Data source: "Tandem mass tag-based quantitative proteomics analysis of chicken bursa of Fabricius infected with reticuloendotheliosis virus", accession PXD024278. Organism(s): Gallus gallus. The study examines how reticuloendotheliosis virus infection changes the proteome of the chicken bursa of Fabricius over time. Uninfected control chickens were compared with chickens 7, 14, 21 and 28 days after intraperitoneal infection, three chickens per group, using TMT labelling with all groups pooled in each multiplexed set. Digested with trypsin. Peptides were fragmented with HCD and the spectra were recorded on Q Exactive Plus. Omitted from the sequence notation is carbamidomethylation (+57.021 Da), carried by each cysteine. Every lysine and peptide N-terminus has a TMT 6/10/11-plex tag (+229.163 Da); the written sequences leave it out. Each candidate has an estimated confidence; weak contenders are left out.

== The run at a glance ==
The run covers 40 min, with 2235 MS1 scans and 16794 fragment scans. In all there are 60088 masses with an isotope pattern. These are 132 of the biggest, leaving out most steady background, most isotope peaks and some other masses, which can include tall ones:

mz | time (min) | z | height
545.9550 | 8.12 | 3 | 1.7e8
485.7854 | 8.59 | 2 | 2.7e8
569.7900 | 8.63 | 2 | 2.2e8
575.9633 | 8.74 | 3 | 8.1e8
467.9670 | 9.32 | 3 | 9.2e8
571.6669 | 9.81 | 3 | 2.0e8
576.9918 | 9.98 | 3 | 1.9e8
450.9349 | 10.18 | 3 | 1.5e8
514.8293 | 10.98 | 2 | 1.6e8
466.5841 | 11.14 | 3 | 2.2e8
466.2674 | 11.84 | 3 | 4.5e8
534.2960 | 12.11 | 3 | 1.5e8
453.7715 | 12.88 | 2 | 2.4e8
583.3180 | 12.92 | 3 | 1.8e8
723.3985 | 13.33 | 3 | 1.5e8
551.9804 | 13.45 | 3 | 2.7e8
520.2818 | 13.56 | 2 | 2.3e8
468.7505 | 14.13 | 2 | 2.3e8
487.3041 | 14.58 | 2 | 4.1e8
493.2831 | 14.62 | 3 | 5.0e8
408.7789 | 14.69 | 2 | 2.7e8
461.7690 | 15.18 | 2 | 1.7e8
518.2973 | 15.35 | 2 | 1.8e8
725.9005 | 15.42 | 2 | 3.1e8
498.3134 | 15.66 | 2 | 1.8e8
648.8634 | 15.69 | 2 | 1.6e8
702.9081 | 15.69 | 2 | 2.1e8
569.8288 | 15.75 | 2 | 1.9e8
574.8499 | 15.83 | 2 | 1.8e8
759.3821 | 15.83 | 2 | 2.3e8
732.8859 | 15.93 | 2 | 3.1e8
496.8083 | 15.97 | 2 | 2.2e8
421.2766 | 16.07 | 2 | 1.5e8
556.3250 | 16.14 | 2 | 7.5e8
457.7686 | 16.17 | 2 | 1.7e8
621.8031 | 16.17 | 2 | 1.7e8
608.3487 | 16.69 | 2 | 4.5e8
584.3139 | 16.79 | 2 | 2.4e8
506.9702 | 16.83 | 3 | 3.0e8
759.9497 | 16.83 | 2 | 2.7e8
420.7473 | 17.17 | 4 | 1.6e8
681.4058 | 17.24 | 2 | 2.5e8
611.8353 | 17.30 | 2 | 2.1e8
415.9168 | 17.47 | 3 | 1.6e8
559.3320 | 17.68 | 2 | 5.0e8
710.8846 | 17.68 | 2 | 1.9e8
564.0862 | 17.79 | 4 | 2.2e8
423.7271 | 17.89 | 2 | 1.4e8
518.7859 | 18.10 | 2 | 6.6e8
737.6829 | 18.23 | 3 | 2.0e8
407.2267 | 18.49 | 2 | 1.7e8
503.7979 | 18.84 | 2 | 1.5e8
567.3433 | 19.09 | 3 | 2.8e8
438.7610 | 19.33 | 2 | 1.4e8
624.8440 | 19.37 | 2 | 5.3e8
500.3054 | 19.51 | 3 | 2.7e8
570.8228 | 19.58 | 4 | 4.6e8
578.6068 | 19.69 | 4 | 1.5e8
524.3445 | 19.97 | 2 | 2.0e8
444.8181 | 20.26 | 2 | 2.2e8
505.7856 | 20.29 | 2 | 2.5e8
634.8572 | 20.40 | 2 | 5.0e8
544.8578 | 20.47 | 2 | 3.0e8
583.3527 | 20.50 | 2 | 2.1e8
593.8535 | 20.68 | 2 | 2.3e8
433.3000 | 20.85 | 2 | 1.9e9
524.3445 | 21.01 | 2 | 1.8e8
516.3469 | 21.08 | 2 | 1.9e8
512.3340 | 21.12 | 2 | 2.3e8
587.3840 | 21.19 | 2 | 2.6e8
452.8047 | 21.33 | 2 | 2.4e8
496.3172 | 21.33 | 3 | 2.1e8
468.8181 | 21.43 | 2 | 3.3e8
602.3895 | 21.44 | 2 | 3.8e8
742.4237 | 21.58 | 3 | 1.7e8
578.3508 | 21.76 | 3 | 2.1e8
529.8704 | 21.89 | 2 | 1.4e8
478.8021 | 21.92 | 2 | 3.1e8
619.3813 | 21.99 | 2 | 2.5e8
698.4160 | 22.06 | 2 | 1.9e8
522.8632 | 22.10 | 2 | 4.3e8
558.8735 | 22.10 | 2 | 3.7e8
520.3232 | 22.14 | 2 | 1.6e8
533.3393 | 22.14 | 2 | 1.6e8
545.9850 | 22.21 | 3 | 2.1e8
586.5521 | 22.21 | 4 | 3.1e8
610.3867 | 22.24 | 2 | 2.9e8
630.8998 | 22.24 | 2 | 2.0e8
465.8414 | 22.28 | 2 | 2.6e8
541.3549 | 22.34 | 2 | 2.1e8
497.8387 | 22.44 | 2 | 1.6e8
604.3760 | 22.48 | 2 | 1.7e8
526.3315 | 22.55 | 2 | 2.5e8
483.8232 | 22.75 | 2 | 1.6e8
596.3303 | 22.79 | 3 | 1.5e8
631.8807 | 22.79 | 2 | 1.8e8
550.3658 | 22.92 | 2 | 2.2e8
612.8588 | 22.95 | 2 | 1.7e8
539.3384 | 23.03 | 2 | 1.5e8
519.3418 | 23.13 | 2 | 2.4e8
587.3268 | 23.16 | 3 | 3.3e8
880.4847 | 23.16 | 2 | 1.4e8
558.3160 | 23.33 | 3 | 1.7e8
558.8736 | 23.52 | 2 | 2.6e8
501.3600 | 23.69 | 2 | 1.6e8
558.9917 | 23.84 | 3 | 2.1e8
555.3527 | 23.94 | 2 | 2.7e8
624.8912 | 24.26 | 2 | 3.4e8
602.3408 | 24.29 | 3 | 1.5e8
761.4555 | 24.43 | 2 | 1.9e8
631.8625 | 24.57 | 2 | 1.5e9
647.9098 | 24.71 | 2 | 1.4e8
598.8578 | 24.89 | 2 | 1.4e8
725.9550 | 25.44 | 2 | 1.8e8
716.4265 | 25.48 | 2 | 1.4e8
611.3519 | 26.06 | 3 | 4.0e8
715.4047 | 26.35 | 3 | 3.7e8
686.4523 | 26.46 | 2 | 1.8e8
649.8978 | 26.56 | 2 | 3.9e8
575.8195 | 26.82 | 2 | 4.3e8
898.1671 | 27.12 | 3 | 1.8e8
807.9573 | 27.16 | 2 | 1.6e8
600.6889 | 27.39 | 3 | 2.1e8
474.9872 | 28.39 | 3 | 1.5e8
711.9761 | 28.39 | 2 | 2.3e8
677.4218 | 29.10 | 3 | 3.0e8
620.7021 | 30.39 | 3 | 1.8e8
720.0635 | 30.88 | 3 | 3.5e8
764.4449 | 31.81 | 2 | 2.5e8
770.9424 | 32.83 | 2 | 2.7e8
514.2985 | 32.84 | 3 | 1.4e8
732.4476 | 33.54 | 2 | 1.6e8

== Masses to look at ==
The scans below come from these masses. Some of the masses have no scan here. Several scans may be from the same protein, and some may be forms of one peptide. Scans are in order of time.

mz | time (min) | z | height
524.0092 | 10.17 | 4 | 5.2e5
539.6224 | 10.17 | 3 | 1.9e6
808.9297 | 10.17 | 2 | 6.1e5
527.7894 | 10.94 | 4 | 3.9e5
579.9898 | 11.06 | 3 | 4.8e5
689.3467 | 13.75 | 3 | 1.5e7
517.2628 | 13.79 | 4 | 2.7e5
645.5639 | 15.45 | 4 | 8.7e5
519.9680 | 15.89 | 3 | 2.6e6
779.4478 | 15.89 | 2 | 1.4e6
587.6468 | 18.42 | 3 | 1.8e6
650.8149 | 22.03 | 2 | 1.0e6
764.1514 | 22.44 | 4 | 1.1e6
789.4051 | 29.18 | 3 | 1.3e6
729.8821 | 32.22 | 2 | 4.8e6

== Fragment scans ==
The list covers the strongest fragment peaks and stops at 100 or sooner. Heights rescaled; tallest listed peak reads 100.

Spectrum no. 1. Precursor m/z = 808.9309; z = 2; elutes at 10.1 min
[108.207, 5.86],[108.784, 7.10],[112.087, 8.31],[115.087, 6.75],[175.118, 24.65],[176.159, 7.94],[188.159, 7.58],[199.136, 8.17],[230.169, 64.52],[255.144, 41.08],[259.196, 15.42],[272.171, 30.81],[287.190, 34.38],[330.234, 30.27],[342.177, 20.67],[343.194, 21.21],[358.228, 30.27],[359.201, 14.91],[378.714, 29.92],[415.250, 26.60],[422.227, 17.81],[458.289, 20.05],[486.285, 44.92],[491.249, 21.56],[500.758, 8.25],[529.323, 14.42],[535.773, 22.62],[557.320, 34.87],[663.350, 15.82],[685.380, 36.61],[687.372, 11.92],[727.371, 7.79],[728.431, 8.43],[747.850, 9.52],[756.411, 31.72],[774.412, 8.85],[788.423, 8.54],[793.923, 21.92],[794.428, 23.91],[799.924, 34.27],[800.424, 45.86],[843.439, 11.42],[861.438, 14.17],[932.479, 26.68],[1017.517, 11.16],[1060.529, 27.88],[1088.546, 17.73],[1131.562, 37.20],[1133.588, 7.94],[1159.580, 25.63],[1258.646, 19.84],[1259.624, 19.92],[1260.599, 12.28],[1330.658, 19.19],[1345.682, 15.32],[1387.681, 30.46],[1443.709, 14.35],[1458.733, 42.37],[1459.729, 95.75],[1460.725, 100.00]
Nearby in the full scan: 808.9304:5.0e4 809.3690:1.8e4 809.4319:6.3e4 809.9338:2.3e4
ID: GAGAAQASSSAAVSPR
Confidence: near certain, 99%
Peak identities:
175.118 y1
272.171 y2
359.201 y3
687.372 y7
774.412 y8
861.438 y9
932.479 y10
1060.529 y11
1131.562 y12
1259.624 y14
1330.658 y15
287.190 b1
358.228 b2
415.250 b3
486.285 b4
557.320 b5
685.380 b6
756.411 b7
843.439 b8
1017.517 b10
1088.546 b11
1159.580 b12
1258.646 b13
1345.682 b14
255.144 y2-17
342.177 y3-17
259.196 a1
330.234 a2
458.289 a4
529.323 a5
799.924 prec-18^2
800.424 prec-17^2
112.087 R-17 immonium
230.169 intact tag

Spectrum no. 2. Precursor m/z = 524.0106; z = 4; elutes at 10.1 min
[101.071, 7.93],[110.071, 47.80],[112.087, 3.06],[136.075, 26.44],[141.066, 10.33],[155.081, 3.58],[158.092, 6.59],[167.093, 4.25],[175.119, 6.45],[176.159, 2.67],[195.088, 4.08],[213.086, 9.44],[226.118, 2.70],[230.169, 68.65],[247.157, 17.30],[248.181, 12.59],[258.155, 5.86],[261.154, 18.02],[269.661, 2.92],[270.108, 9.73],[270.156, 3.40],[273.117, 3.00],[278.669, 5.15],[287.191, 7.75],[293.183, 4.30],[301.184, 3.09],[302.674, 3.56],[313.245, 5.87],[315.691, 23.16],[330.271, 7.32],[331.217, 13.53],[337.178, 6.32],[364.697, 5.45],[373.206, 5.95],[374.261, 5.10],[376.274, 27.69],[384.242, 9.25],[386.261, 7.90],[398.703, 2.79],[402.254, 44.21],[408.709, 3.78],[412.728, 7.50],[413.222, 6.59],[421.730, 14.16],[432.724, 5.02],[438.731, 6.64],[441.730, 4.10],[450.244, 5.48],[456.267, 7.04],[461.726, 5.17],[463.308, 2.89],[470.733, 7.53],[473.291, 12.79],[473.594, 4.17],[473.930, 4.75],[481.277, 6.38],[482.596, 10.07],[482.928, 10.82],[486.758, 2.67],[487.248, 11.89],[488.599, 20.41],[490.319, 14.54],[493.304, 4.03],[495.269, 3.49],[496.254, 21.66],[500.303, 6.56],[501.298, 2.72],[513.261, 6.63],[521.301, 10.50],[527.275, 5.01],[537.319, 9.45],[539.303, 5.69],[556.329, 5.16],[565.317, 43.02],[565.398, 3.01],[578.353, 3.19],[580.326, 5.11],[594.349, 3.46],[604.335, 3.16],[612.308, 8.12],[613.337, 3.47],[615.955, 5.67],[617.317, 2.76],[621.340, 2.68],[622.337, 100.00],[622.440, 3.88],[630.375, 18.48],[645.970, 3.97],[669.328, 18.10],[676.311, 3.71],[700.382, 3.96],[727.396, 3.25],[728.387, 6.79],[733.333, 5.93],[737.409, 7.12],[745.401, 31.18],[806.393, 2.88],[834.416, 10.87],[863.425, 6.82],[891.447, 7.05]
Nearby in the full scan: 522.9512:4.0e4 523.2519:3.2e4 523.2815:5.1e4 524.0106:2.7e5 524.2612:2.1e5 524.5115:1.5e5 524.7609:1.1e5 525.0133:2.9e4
ID: GPHM[+15.9949]QSGLLGHGPQEM[+15.9949]R
Confidence: very likely, 90%
Peak identities:
175.119 y1
676.311 y5
733.333 y6
287.191 b1
384.242 b2
521.301 b3
261.154 b3^2
398.703 b5^2
470.733 b7^2
527.275 b8^2
158.092 y1-17
258.155 y2-64
612.308 y5-64
669.328 y6-64
806.393 y7-64
461.726 b7-18^2
493.304 a3
101.071 Q immonium
110.071 H immonium
112.087 R-17 immonium
230.169 intact tag

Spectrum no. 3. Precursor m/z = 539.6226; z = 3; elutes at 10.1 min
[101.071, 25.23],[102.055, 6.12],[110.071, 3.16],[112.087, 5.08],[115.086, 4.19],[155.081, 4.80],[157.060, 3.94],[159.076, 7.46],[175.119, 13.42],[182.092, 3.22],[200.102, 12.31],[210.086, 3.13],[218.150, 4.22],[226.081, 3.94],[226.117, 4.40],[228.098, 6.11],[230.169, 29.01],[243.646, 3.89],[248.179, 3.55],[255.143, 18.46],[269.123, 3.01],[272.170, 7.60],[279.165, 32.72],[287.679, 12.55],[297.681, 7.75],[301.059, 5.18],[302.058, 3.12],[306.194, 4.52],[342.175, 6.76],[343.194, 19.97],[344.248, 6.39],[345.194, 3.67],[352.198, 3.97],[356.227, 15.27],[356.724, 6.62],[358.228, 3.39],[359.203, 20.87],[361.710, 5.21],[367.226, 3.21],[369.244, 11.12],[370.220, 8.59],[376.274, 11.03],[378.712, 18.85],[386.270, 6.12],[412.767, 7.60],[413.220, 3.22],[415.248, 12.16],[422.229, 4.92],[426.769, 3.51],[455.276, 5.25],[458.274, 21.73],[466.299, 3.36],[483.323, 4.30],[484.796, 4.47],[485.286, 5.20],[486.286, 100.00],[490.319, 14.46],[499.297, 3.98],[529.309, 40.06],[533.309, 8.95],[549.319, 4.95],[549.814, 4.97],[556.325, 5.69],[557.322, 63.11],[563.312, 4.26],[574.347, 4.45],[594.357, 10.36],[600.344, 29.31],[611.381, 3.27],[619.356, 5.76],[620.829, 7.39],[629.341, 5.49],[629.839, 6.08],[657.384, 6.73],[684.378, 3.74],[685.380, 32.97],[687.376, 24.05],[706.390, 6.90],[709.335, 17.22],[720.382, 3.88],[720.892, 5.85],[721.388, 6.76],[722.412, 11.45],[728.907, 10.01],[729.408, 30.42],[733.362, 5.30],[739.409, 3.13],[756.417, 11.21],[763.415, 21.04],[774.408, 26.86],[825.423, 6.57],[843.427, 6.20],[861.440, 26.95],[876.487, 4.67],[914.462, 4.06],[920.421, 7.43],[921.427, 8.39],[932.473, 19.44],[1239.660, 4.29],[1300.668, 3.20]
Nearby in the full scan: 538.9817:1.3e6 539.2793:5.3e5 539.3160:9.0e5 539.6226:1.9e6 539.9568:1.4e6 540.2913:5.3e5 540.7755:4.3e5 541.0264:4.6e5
Same neutral mass as scan 1, in a different charge state and at about the same time. The peaks in common include that scan's b7, y1, y2, y3, y7, y8, y9 and y10.
ID: GAGAAQASSSAAVSPR
Confidence: near certain, 99%
Peak identities:
175.119 y1
272.170 y2
359.203 y3
458.274 y4
529.309 y5
600.344 y6
687.376 y7
774.408 y8
861.440 y9
932.473 y10
358.228 b2
415.248 b3
486.286 b4
557.322 b5
685.380 b6
756.417 b7
255.143 y2-17
342.175 y3-17
843.427 y9-18
914.462 y10-18
657.384 a6
159.076 internal-AS
200.102 internal-AQ
101.071 Q immonium
112.087 R-17 immonium
230.169 intact tag

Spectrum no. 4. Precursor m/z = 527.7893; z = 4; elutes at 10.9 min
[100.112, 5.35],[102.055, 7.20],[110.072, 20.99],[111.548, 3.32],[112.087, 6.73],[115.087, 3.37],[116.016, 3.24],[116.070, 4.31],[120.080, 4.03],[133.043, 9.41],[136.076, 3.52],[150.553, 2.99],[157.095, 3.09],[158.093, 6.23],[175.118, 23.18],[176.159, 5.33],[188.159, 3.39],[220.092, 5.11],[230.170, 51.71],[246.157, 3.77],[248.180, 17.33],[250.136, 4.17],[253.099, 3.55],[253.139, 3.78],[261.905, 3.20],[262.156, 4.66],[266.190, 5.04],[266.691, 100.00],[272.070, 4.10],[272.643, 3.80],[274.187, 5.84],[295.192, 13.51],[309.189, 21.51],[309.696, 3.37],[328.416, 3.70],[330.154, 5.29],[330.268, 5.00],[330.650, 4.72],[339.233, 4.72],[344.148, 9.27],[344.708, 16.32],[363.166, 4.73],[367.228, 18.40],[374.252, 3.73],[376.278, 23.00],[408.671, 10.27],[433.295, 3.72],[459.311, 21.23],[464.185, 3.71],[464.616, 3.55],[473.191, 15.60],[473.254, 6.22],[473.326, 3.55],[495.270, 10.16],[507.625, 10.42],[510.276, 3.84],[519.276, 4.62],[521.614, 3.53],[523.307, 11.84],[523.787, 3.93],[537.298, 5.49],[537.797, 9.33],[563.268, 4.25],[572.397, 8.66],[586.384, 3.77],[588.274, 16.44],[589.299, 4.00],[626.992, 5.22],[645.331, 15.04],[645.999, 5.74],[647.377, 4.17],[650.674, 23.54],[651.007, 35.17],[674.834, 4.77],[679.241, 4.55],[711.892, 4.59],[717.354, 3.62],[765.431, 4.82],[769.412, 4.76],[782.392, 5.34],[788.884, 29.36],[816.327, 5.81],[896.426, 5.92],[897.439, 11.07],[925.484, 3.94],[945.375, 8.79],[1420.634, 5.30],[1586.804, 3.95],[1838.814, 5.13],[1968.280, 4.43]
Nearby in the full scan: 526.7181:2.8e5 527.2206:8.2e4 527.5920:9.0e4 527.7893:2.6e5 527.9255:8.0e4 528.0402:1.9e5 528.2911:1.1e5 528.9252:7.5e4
ID: NEDEKCNLDKR
Confidence: likely, 70%
Peak identities:
175.118 y1
266.691 y2^2
464.616 y7^3
507.625 y8^3
473.254 b2
588.274 b3
537.797 b5^2
674.834 b7^2
788.884 b9^2
158.093 y1-17
102.055 E immonium
112.087 R-17 immonium
133.043 C(cam) immonium
230.170 intact tag

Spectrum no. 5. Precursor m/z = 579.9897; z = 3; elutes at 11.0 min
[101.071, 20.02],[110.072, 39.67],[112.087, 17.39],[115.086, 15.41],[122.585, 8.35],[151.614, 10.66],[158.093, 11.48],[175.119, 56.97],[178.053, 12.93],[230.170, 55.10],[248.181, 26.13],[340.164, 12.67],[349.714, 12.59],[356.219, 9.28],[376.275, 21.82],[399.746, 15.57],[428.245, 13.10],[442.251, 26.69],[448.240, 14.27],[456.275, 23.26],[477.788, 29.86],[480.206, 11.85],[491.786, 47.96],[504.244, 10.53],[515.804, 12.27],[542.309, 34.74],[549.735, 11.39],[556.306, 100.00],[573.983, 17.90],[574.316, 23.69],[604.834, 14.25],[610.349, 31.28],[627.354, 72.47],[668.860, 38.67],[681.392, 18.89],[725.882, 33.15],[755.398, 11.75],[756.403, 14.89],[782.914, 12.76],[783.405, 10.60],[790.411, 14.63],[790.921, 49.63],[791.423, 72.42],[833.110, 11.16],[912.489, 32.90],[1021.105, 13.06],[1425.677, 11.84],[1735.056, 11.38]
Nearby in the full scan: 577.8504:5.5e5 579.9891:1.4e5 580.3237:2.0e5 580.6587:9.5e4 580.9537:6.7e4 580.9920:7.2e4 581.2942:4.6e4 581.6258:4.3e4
ID: SRPGAQGVEPQNLR
Confidence: near certain, 98%
Peak identities:
175.119 y1
627.354 y5
756.403 y6
428.245 y7^2
912.489 y8
349.714 b5^2
442.251 b7^2
491.786 b8^2
556.306 b9^2
604.834 b10^2
668.860 b11^2
725.882 b12^2
158.093 y1-17
448.240 y8-17^2
456.275 b2-17
610.349 b4-17
681.392 b5-17
573.983 prec-18^3
574.316 prec-17^3
340.164 internal-PQN
101.071 Q immonium
112.087 R-17 immonium
230.170 intact tag

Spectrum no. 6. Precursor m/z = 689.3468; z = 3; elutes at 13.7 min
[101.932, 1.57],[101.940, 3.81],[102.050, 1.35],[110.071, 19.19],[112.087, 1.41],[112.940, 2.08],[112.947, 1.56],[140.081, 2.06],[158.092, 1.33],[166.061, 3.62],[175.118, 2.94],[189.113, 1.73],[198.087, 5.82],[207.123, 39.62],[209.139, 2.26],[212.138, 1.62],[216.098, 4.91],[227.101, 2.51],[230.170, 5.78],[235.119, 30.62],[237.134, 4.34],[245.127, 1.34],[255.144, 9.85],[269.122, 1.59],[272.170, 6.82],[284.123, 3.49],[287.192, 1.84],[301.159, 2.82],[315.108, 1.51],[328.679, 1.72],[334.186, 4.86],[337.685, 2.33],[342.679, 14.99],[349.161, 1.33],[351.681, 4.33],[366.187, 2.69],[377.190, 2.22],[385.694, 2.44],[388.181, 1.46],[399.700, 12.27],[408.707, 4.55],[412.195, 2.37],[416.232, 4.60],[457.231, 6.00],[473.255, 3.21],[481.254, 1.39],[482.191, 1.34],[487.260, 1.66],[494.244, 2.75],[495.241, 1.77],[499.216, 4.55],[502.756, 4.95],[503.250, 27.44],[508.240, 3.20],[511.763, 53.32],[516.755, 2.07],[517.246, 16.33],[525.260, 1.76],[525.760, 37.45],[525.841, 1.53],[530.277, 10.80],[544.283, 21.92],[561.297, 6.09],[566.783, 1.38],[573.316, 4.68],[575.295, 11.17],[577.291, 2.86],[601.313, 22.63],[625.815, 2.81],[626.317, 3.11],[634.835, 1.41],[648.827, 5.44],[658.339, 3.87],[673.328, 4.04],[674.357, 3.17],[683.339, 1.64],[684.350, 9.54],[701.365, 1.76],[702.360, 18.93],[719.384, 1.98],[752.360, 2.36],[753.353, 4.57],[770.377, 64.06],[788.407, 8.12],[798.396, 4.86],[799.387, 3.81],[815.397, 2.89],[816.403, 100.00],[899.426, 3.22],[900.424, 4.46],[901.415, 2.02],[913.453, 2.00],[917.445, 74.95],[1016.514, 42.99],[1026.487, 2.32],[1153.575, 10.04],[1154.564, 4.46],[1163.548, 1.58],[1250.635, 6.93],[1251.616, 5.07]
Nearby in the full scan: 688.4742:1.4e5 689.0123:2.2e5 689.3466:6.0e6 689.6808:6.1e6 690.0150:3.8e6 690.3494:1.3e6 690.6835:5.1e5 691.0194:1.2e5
ID: GEGGATNPHVFPEGSQPR
Confidence: near certain, 99%
Peak identities:
175.118 y1
272.170 y2
487.260 y4
544.283 y5
673.328 y6
770.377 y7
385.694 y7^2
917.445 y8
1016.514 y9
1153.575 y10
577.291 y10^2
1250.635 y11
625.815 y11^2
287.192 b1
416.232 b2
473.255 b3
530.277 b4
601.313 b5
702.360 b6
816.403 b7
913.453 b8
525.760 b9^2
575.295 b10^2
648.827 b11^2
158.092 y1-17
255.144 y2-17
752.360 y7-18
753.353 y7-17
899.426 y8-18
900.424 y8-17
684.350 b6-18
798.396 b7-18
516.755 b9-18^2
517.246 b9-17^2
566.783 b10-17^2
573.316 a5
788.407 a7
683.339 prec-18^3
198.087 internal-TN-18
207.123 internal-PH-28
209.139 internal-HV-28
216.098 internal-TN
227.101 internal-PE
235.119 internal-PH
237.134 internal-HV
245.127 internal-FP
284.123 internal-PEG
334.186 internal-PHV
349.161 internal-NPH
481.254 internal-PHVF
499.216 internal-PEGSQ
110.071 H immonium
112.087 R-17 immonium
230.170 intact tag
626.317 y11^2+i

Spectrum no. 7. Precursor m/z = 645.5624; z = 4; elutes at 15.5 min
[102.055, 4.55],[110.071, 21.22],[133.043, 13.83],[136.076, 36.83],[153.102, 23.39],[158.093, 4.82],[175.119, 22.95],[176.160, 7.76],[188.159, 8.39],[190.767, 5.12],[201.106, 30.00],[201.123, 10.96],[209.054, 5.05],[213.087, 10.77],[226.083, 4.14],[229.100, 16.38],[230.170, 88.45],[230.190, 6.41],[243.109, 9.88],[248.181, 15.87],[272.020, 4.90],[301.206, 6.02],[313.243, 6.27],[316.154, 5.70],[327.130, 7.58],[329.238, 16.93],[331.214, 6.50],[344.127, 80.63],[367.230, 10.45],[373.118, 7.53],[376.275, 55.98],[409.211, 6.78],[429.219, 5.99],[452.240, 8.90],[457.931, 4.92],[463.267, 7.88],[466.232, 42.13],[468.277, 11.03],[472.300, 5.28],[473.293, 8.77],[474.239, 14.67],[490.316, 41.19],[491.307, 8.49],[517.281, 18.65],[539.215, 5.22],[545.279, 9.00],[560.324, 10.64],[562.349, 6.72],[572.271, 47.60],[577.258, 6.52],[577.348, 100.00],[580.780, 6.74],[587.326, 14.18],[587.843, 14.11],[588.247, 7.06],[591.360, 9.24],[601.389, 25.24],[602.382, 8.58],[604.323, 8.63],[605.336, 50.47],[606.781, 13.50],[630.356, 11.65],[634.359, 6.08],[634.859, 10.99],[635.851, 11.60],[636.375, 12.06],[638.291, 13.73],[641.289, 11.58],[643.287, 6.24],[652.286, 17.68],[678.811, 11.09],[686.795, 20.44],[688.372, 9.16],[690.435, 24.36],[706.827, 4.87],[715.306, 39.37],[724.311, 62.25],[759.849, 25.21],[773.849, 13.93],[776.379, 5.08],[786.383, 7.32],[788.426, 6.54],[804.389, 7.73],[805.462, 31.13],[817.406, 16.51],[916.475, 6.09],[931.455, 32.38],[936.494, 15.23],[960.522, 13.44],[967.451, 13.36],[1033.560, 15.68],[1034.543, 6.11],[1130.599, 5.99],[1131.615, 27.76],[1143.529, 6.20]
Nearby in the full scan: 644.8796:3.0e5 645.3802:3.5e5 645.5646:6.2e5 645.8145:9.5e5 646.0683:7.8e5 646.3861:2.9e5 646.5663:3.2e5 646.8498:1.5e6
ID: HTHPDNPDCSGVPMDISNK
Confidence: near certain, 99%
Peak identities:
376.275 y1
490.316 y2
577.348 y3
690.435 y4
805.462 y5
936.494 y6
1033.560 y7
517.281 y7^2
776.379 y12^2
367.230 b1
468.277 b2
605.336 b3
817.406 b5
409.211 b5^2
931.455 b6
466.232 b6^2
1143.529 b8
572.271 b8^2
652.286 b9^2
724.311 b11^2
773.849 b12^2
473.293 y2-17
560.324 y3-17
788.426 y5-17
587.326 b3-18
643.287 b9-18^2
686.795 b10-18^2
715.306 b11-18^2
201.106 internal-PM-28
201.123 internal-IS
213.087 internal-PD
229.100 internal-PM
327.130 internal-PDN
344.127 internal-PMD
373.118 internal-PDC
110.071 H immonium
133.043 C(cam) immonium
230.170 intact tag

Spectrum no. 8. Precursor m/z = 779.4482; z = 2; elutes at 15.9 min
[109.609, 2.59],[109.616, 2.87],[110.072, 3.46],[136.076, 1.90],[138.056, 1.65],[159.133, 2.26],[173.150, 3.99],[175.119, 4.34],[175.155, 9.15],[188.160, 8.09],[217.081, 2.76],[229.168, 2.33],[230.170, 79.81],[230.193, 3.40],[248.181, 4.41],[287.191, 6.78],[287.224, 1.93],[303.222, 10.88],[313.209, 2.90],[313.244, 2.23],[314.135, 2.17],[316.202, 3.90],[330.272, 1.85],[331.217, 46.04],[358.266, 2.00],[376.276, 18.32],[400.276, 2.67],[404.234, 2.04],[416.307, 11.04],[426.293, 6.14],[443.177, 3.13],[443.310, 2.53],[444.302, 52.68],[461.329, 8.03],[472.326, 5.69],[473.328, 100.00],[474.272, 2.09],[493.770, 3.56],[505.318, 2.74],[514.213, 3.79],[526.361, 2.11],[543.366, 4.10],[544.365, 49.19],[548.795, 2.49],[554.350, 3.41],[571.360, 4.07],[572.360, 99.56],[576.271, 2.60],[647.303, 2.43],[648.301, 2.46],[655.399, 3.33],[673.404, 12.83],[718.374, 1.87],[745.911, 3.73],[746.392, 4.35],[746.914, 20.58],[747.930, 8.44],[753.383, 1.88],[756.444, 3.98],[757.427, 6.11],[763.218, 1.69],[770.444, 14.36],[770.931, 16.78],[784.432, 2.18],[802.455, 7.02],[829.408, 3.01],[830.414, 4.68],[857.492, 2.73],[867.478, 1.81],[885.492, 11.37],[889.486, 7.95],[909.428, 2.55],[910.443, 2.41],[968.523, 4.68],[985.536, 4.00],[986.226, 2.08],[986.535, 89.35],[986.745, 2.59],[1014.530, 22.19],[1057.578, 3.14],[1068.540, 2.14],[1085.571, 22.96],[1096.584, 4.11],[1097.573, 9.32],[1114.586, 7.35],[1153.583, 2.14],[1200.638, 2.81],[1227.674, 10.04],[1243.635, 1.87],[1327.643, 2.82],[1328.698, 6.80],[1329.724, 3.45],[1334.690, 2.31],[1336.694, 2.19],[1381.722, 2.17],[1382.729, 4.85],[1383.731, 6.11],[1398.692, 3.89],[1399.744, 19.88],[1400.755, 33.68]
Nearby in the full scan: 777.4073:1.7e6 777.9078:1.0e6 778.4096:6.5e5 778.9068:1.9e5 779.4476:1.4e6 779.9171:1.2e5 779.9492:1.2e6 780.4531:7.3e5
ID: TLQPSEEAPK
Confidence: near certain, 99%
Peak identities:
376.276 y1
473.328 y2
544.365 y3
673.404 y4
802.455 y5
889.486 y6
986.535 y7
493.770 y7^2
1114.586 y8
1227.674 y9
331.217 b1
444.302 b2
572.360 b3
756.444 b5
885.492 b6
1014.530 b7
1085.571 b8
358.266 y1-18
655.399 y4-18
784.432 y5-18
968.523 y7-18
1096.584 y8-18
1097.573 y8-17
548.795 y8-18^2
426.293 b2-18
554.350 b3-18
867.478 b6-18
1068.540 b8-17
303.222 a1
416.307 a2
857.492 a6
1057.578 a8
770.444 prec-18^2
770.931 prec-17^2
217.081 internal-SE
314.135 internal-PSE
443.177 internal-PSEE
514.213 internal-PSEEA
230.170 intact tag

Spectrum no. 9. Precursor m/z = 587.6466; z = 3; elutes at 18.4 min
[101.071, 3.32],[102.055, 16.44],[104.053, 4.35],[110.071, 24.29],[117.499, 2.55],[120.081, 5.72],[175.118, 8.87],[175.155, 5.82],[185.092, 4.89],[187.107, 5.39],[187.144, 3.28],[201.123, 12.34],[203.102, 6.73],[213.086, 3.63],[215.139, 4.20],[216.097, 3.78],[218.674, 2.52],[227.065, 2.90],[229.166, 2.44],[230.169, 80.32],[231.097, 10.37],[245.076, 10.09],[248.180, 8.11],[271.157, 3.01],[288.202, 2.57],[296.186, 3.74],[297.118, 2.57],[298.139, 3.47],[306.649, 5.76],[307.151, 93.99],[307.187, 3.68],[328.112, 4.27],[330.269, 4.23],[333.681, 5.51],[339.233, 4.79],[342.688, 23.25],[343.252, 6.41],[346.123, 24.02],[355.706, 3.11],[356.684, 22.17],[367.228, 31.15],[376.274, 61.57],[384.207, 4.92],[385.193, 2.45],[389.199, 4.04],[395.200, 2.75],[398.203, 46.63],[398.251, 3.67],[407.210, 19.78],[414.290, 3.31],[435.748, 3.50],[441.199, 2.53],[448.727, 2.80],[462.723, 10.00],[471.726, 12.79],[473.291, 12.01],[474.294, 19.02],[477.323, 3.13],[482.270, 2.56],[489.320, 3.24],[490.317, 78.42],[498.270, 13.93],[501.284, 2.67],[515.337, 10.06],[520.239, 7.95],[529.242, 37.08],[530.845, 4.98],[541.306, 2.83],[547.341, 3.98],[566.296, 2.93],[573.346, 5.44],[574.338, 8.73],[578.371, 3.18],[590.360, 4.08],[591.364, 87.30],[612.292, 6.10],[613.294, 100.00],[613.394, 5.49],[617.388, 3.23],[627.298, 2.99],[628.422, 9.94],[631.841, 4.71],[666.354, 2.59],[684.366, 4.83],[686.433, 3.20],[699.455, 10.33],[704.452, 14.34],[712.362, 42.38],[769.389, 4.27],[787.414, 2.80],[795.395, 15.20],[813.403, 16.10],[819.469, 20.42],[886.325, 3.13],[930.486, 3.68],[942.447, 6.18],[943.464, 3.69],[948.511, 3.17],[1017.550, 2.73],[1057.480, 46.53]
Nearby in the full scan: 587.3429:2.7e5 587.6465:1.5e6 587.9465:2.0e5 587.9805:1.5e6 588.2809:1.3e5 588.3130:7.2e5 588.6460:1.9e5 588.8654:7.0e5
ID: HMDVTEDLTNK
Confidence: near certain, 99%
Peak identities:
376.274 y1
490.317 y2
591.364 y3
296.186 y3^2
704.452 y4
819.469 y5
948.511 y6
367.228 b1
498.270 b2
613.294 b3
307.151 b3^2
712.362 b4
356.684 b4^2
813.403 b5
407.210 b5^2
942.447 b6
471.726 b6^2
1057.480 b7
529.242 b7^2
473.291 y2-17
573.346 y3-18
574.338 y3-17
686.433 y4-18
795.395 b5-18
398.203 b5-18^2
462.723 b6-18^2
520.239 b7-18^2
627.298 b9-18^2
339.233 a1
684.366 a4
187.144 internal-LT-28
201.123 internal-VT
203.102 internal-TE-28
213.086 internal-TE-18
215.139 internal-LT
216.097 internal-TN
227.065 internal-ED-18
231.097 internal-TE
245.076 internal-ED
328.112 internal-TED-18
346.123 internal-TED
102.055 E immonium
104.053 M immonium
110.071 H immonium
230.169 intact tag

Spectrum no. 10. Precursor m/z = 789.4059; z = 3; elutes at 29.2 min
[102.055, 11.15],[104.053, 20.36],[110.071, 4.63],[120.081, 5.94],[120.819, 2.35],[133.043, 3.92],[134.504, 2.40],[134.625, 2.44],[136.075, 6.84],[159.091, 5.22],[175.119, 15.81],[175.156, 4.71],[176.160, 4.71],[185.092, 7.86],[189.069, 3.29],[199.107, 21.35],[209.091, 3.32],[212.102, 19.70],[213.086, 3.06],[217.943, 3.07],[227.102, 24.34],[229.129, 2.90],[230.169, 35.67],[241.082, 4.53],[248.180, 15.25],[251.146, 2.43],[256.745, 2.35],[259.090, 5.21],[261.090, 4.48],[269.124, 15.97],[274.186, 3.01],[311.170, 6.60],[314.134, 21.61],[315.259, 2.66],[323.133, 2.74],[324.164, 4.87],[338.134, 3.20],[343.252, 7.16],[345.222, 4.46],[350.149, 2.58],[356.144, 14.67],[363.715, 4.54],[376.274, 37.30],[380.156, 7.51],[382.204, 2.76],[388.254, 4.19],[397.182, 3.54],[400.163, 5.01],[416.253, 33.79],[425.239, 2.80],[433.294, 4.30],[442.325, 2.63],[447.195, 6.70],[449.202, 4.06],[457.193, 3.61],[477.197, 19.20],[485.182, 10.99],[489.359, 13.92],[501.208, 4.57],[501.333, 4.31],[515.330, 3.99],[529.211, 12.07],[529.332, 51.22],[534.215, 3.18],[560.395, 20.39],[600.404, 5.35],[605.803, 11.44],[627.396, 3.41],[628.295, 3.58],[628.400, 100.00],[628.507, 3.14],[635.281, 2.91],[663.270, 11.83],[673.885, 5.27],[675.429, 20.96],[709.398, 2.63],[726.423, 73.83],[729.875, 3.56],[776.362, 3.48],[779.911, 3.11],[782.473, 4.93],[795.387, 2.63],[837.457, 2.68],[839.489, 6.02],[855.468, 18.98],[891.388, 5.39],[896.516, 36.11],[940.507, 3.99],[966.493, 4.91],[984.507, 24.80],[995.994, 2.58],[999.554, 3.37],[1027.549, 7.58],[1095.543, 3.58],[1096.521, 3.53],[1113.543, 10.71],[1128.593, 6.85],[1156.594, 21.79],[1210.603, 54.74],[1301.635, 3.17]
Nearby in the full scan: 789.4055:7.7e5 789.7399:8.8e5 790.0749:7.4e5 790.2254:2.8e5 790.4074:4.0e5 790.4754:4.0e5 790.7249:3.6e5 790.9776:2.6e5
ID: WIVPGGGMEPEEEPNVAAVR
Confidence: near certain, 99%
Peak identities:
175.119 y1
274.186 y2
345.222 y3
515.330 y5
726.423 y7
363.715 y7^2
855.468 y8
984.507 y9
1113.543 y10
1210.603 y11
605.803 y11^2
416.253 b1
529.332 b2
628.400 b3
782.473 b5
839.489 b6
896.516 b7
1027.549 b8
1156.594 b9
709.398 y7-17
837.457 y8-18
966.493 y9-18
1095.543 y10-18
1096.521 y10-17
388.254 a1
501.333 a2
600.404 a3
189.069 internal-GM
199.107 internal-EP-28
209.091 internal-EP-18
212.102 internal-PN
227.102 internal-EP
241.082 internal-EE-18
259.090 internal-EE
261.090 internal-ME
269.124 internal-PGGG
311.170 internal-PNV
338.134 internal-EPE-18
356.144 internal-EPE
382.204 internal-PNVA
400.163 internal-PGGGM
102.055 E immonium
104.053 M immonium
159.091 W immonium
230.169 intact tag

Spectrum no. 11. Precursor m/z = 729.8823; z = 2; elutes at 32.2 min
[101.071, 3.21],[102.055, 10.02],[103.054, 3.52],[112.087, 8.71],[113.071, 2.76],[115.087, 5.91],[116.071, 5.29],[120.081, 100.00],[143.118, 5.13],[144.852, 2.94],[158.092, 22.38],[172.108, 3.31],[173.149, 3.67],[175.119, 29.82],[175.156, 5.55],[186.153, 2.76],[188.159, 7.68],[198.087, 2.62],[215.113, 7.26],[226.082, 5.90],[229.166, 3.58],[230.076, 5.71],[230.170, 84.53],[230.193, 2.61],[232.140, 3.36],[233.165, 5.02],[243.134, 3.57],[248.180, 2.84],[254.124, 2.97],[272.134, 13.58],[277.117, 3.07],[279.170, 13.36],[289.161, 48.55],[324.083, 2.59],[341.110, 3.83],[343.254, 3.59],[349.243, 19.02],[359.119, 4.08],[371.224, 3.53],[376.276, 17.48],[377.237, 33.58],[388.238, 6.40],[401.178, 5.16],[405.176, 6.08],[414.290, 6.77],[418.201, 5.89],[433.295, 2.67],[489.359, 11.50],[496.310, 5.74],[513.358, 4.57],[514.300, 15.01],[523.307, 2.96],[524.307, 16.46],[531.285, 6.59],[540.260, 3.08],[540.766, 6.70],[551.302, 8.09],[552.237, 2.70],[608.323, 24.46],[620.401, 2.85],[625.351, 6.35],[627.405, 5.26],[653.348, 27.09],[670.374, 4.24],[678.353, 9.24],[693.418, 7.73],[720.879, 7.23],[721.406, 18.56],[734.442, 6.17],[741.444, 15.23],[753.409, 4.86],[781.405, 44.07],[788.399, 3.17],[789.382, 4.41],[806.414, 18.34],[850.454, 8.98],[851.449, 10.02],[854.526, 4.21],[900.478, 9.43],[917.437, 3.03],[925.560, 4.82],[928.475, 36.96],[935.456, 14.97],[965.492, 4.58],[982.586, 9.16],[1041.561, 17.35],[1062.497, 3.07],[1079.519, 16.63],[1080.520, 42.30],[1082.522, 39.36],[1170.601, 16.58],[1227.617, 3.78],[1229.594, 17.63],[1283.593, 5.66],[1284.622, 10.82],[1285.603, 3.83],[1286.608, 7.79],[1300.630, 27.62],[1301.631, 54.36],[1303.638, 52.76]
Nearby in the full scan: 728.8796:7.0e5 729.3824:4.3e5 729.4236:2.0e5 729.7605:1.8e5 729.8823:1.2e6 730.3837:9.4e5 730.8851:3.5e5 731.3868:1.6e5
ID: FFEQFLEGGR
Confidence: near certain, 99%
Peak identities:
175.119 y1
232.140 y2
289.161 y3
418.201 y4
531.285 y5
678.353 y6
806.414 y7
935.456 y8
1082.522 y9
377.237 b1
524.307 b2
653.348 b3
781.405 b4
928.475 b5
1041.561 b6
1170.601 b7
1227.617 b8
158.092 y1-17
215.113 y2-17
272.134 y3-17
401.178 y4-17
788.399 y7-18
789.382 y7-17
917.437 y8-18
349.243 a1
496.310 a2
625.351 a3
753.409 a4
900.478 a5
720.879 prec-18^2
243.134 internal-LE
277.117 internal-FE
405.176 internal-FEQ
101.071 Q immonium
102.055 E immonium
112.087 R-17 immonium
120.081 F immonium
230.170 intact tag

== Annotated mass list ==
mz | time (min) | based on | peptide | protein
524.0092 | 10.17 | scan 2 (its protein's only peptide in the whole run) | GPHM[+15.9949]QSGLLGHGPQEM[+15.9949]R | WDR33 (rests on one peptide)
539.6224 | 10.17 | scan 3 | GAGAAQASSSAAVSPR | BPTF
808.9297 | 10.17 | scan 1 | GAGAAQASSSAAVSPR | BPTF
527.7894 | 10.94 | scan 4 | NEDEKCNLDKR (uncertain) | BPTF, if the peptide is right
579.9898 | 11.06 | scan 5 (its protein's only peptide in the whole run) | SRPGAQGVEPQNLR | GATAD2B (rests on one peptide)
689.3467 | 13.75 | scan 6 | GEGGATNPHVFPEGSQPR | OTUB1
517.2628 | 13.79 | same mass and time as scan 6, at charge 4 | GEGGATNPHVFPEGSQPR | OTUB1
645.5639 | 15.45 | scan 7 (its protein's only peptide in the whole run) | HTHPDNPDCSGVPMDISNK | TM9SF2 (rests on one peptide)
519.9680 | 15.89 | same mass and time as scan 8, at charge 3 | TLQPSEEAPK | BPTF
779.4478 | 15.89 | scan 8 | TLQPSEEAPK | BPTF
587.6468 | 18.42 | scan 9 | HMDVTEDLTNK | BPTF
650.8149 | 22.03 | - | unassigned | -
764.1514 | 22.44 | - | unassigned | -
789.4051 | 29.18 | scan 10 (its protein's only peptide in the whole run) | WIVPGGGMEPEEEPNVAAVR | NUDT3 (rests on one peptide)
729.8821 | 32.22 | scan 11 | FFEQFLEGGR | OTUB1

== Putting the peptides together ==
- Scans 1, 3, 8 and 9: 3 peptides of Bromodomain PHD finger transcription factor (BPTF, A0A8V1AC76). These scans cover residues 64-79, 540-550 and 1589-1598 of its 2864 residues. Scan 4 may belong here too.
- Scans 6 and 11: 2 peptides of ubiquitinyl hydrolase 1 (OTUB1, A0A8V0X5G9). These scans cover residues 260-269 and 310-327 of its 342 residues.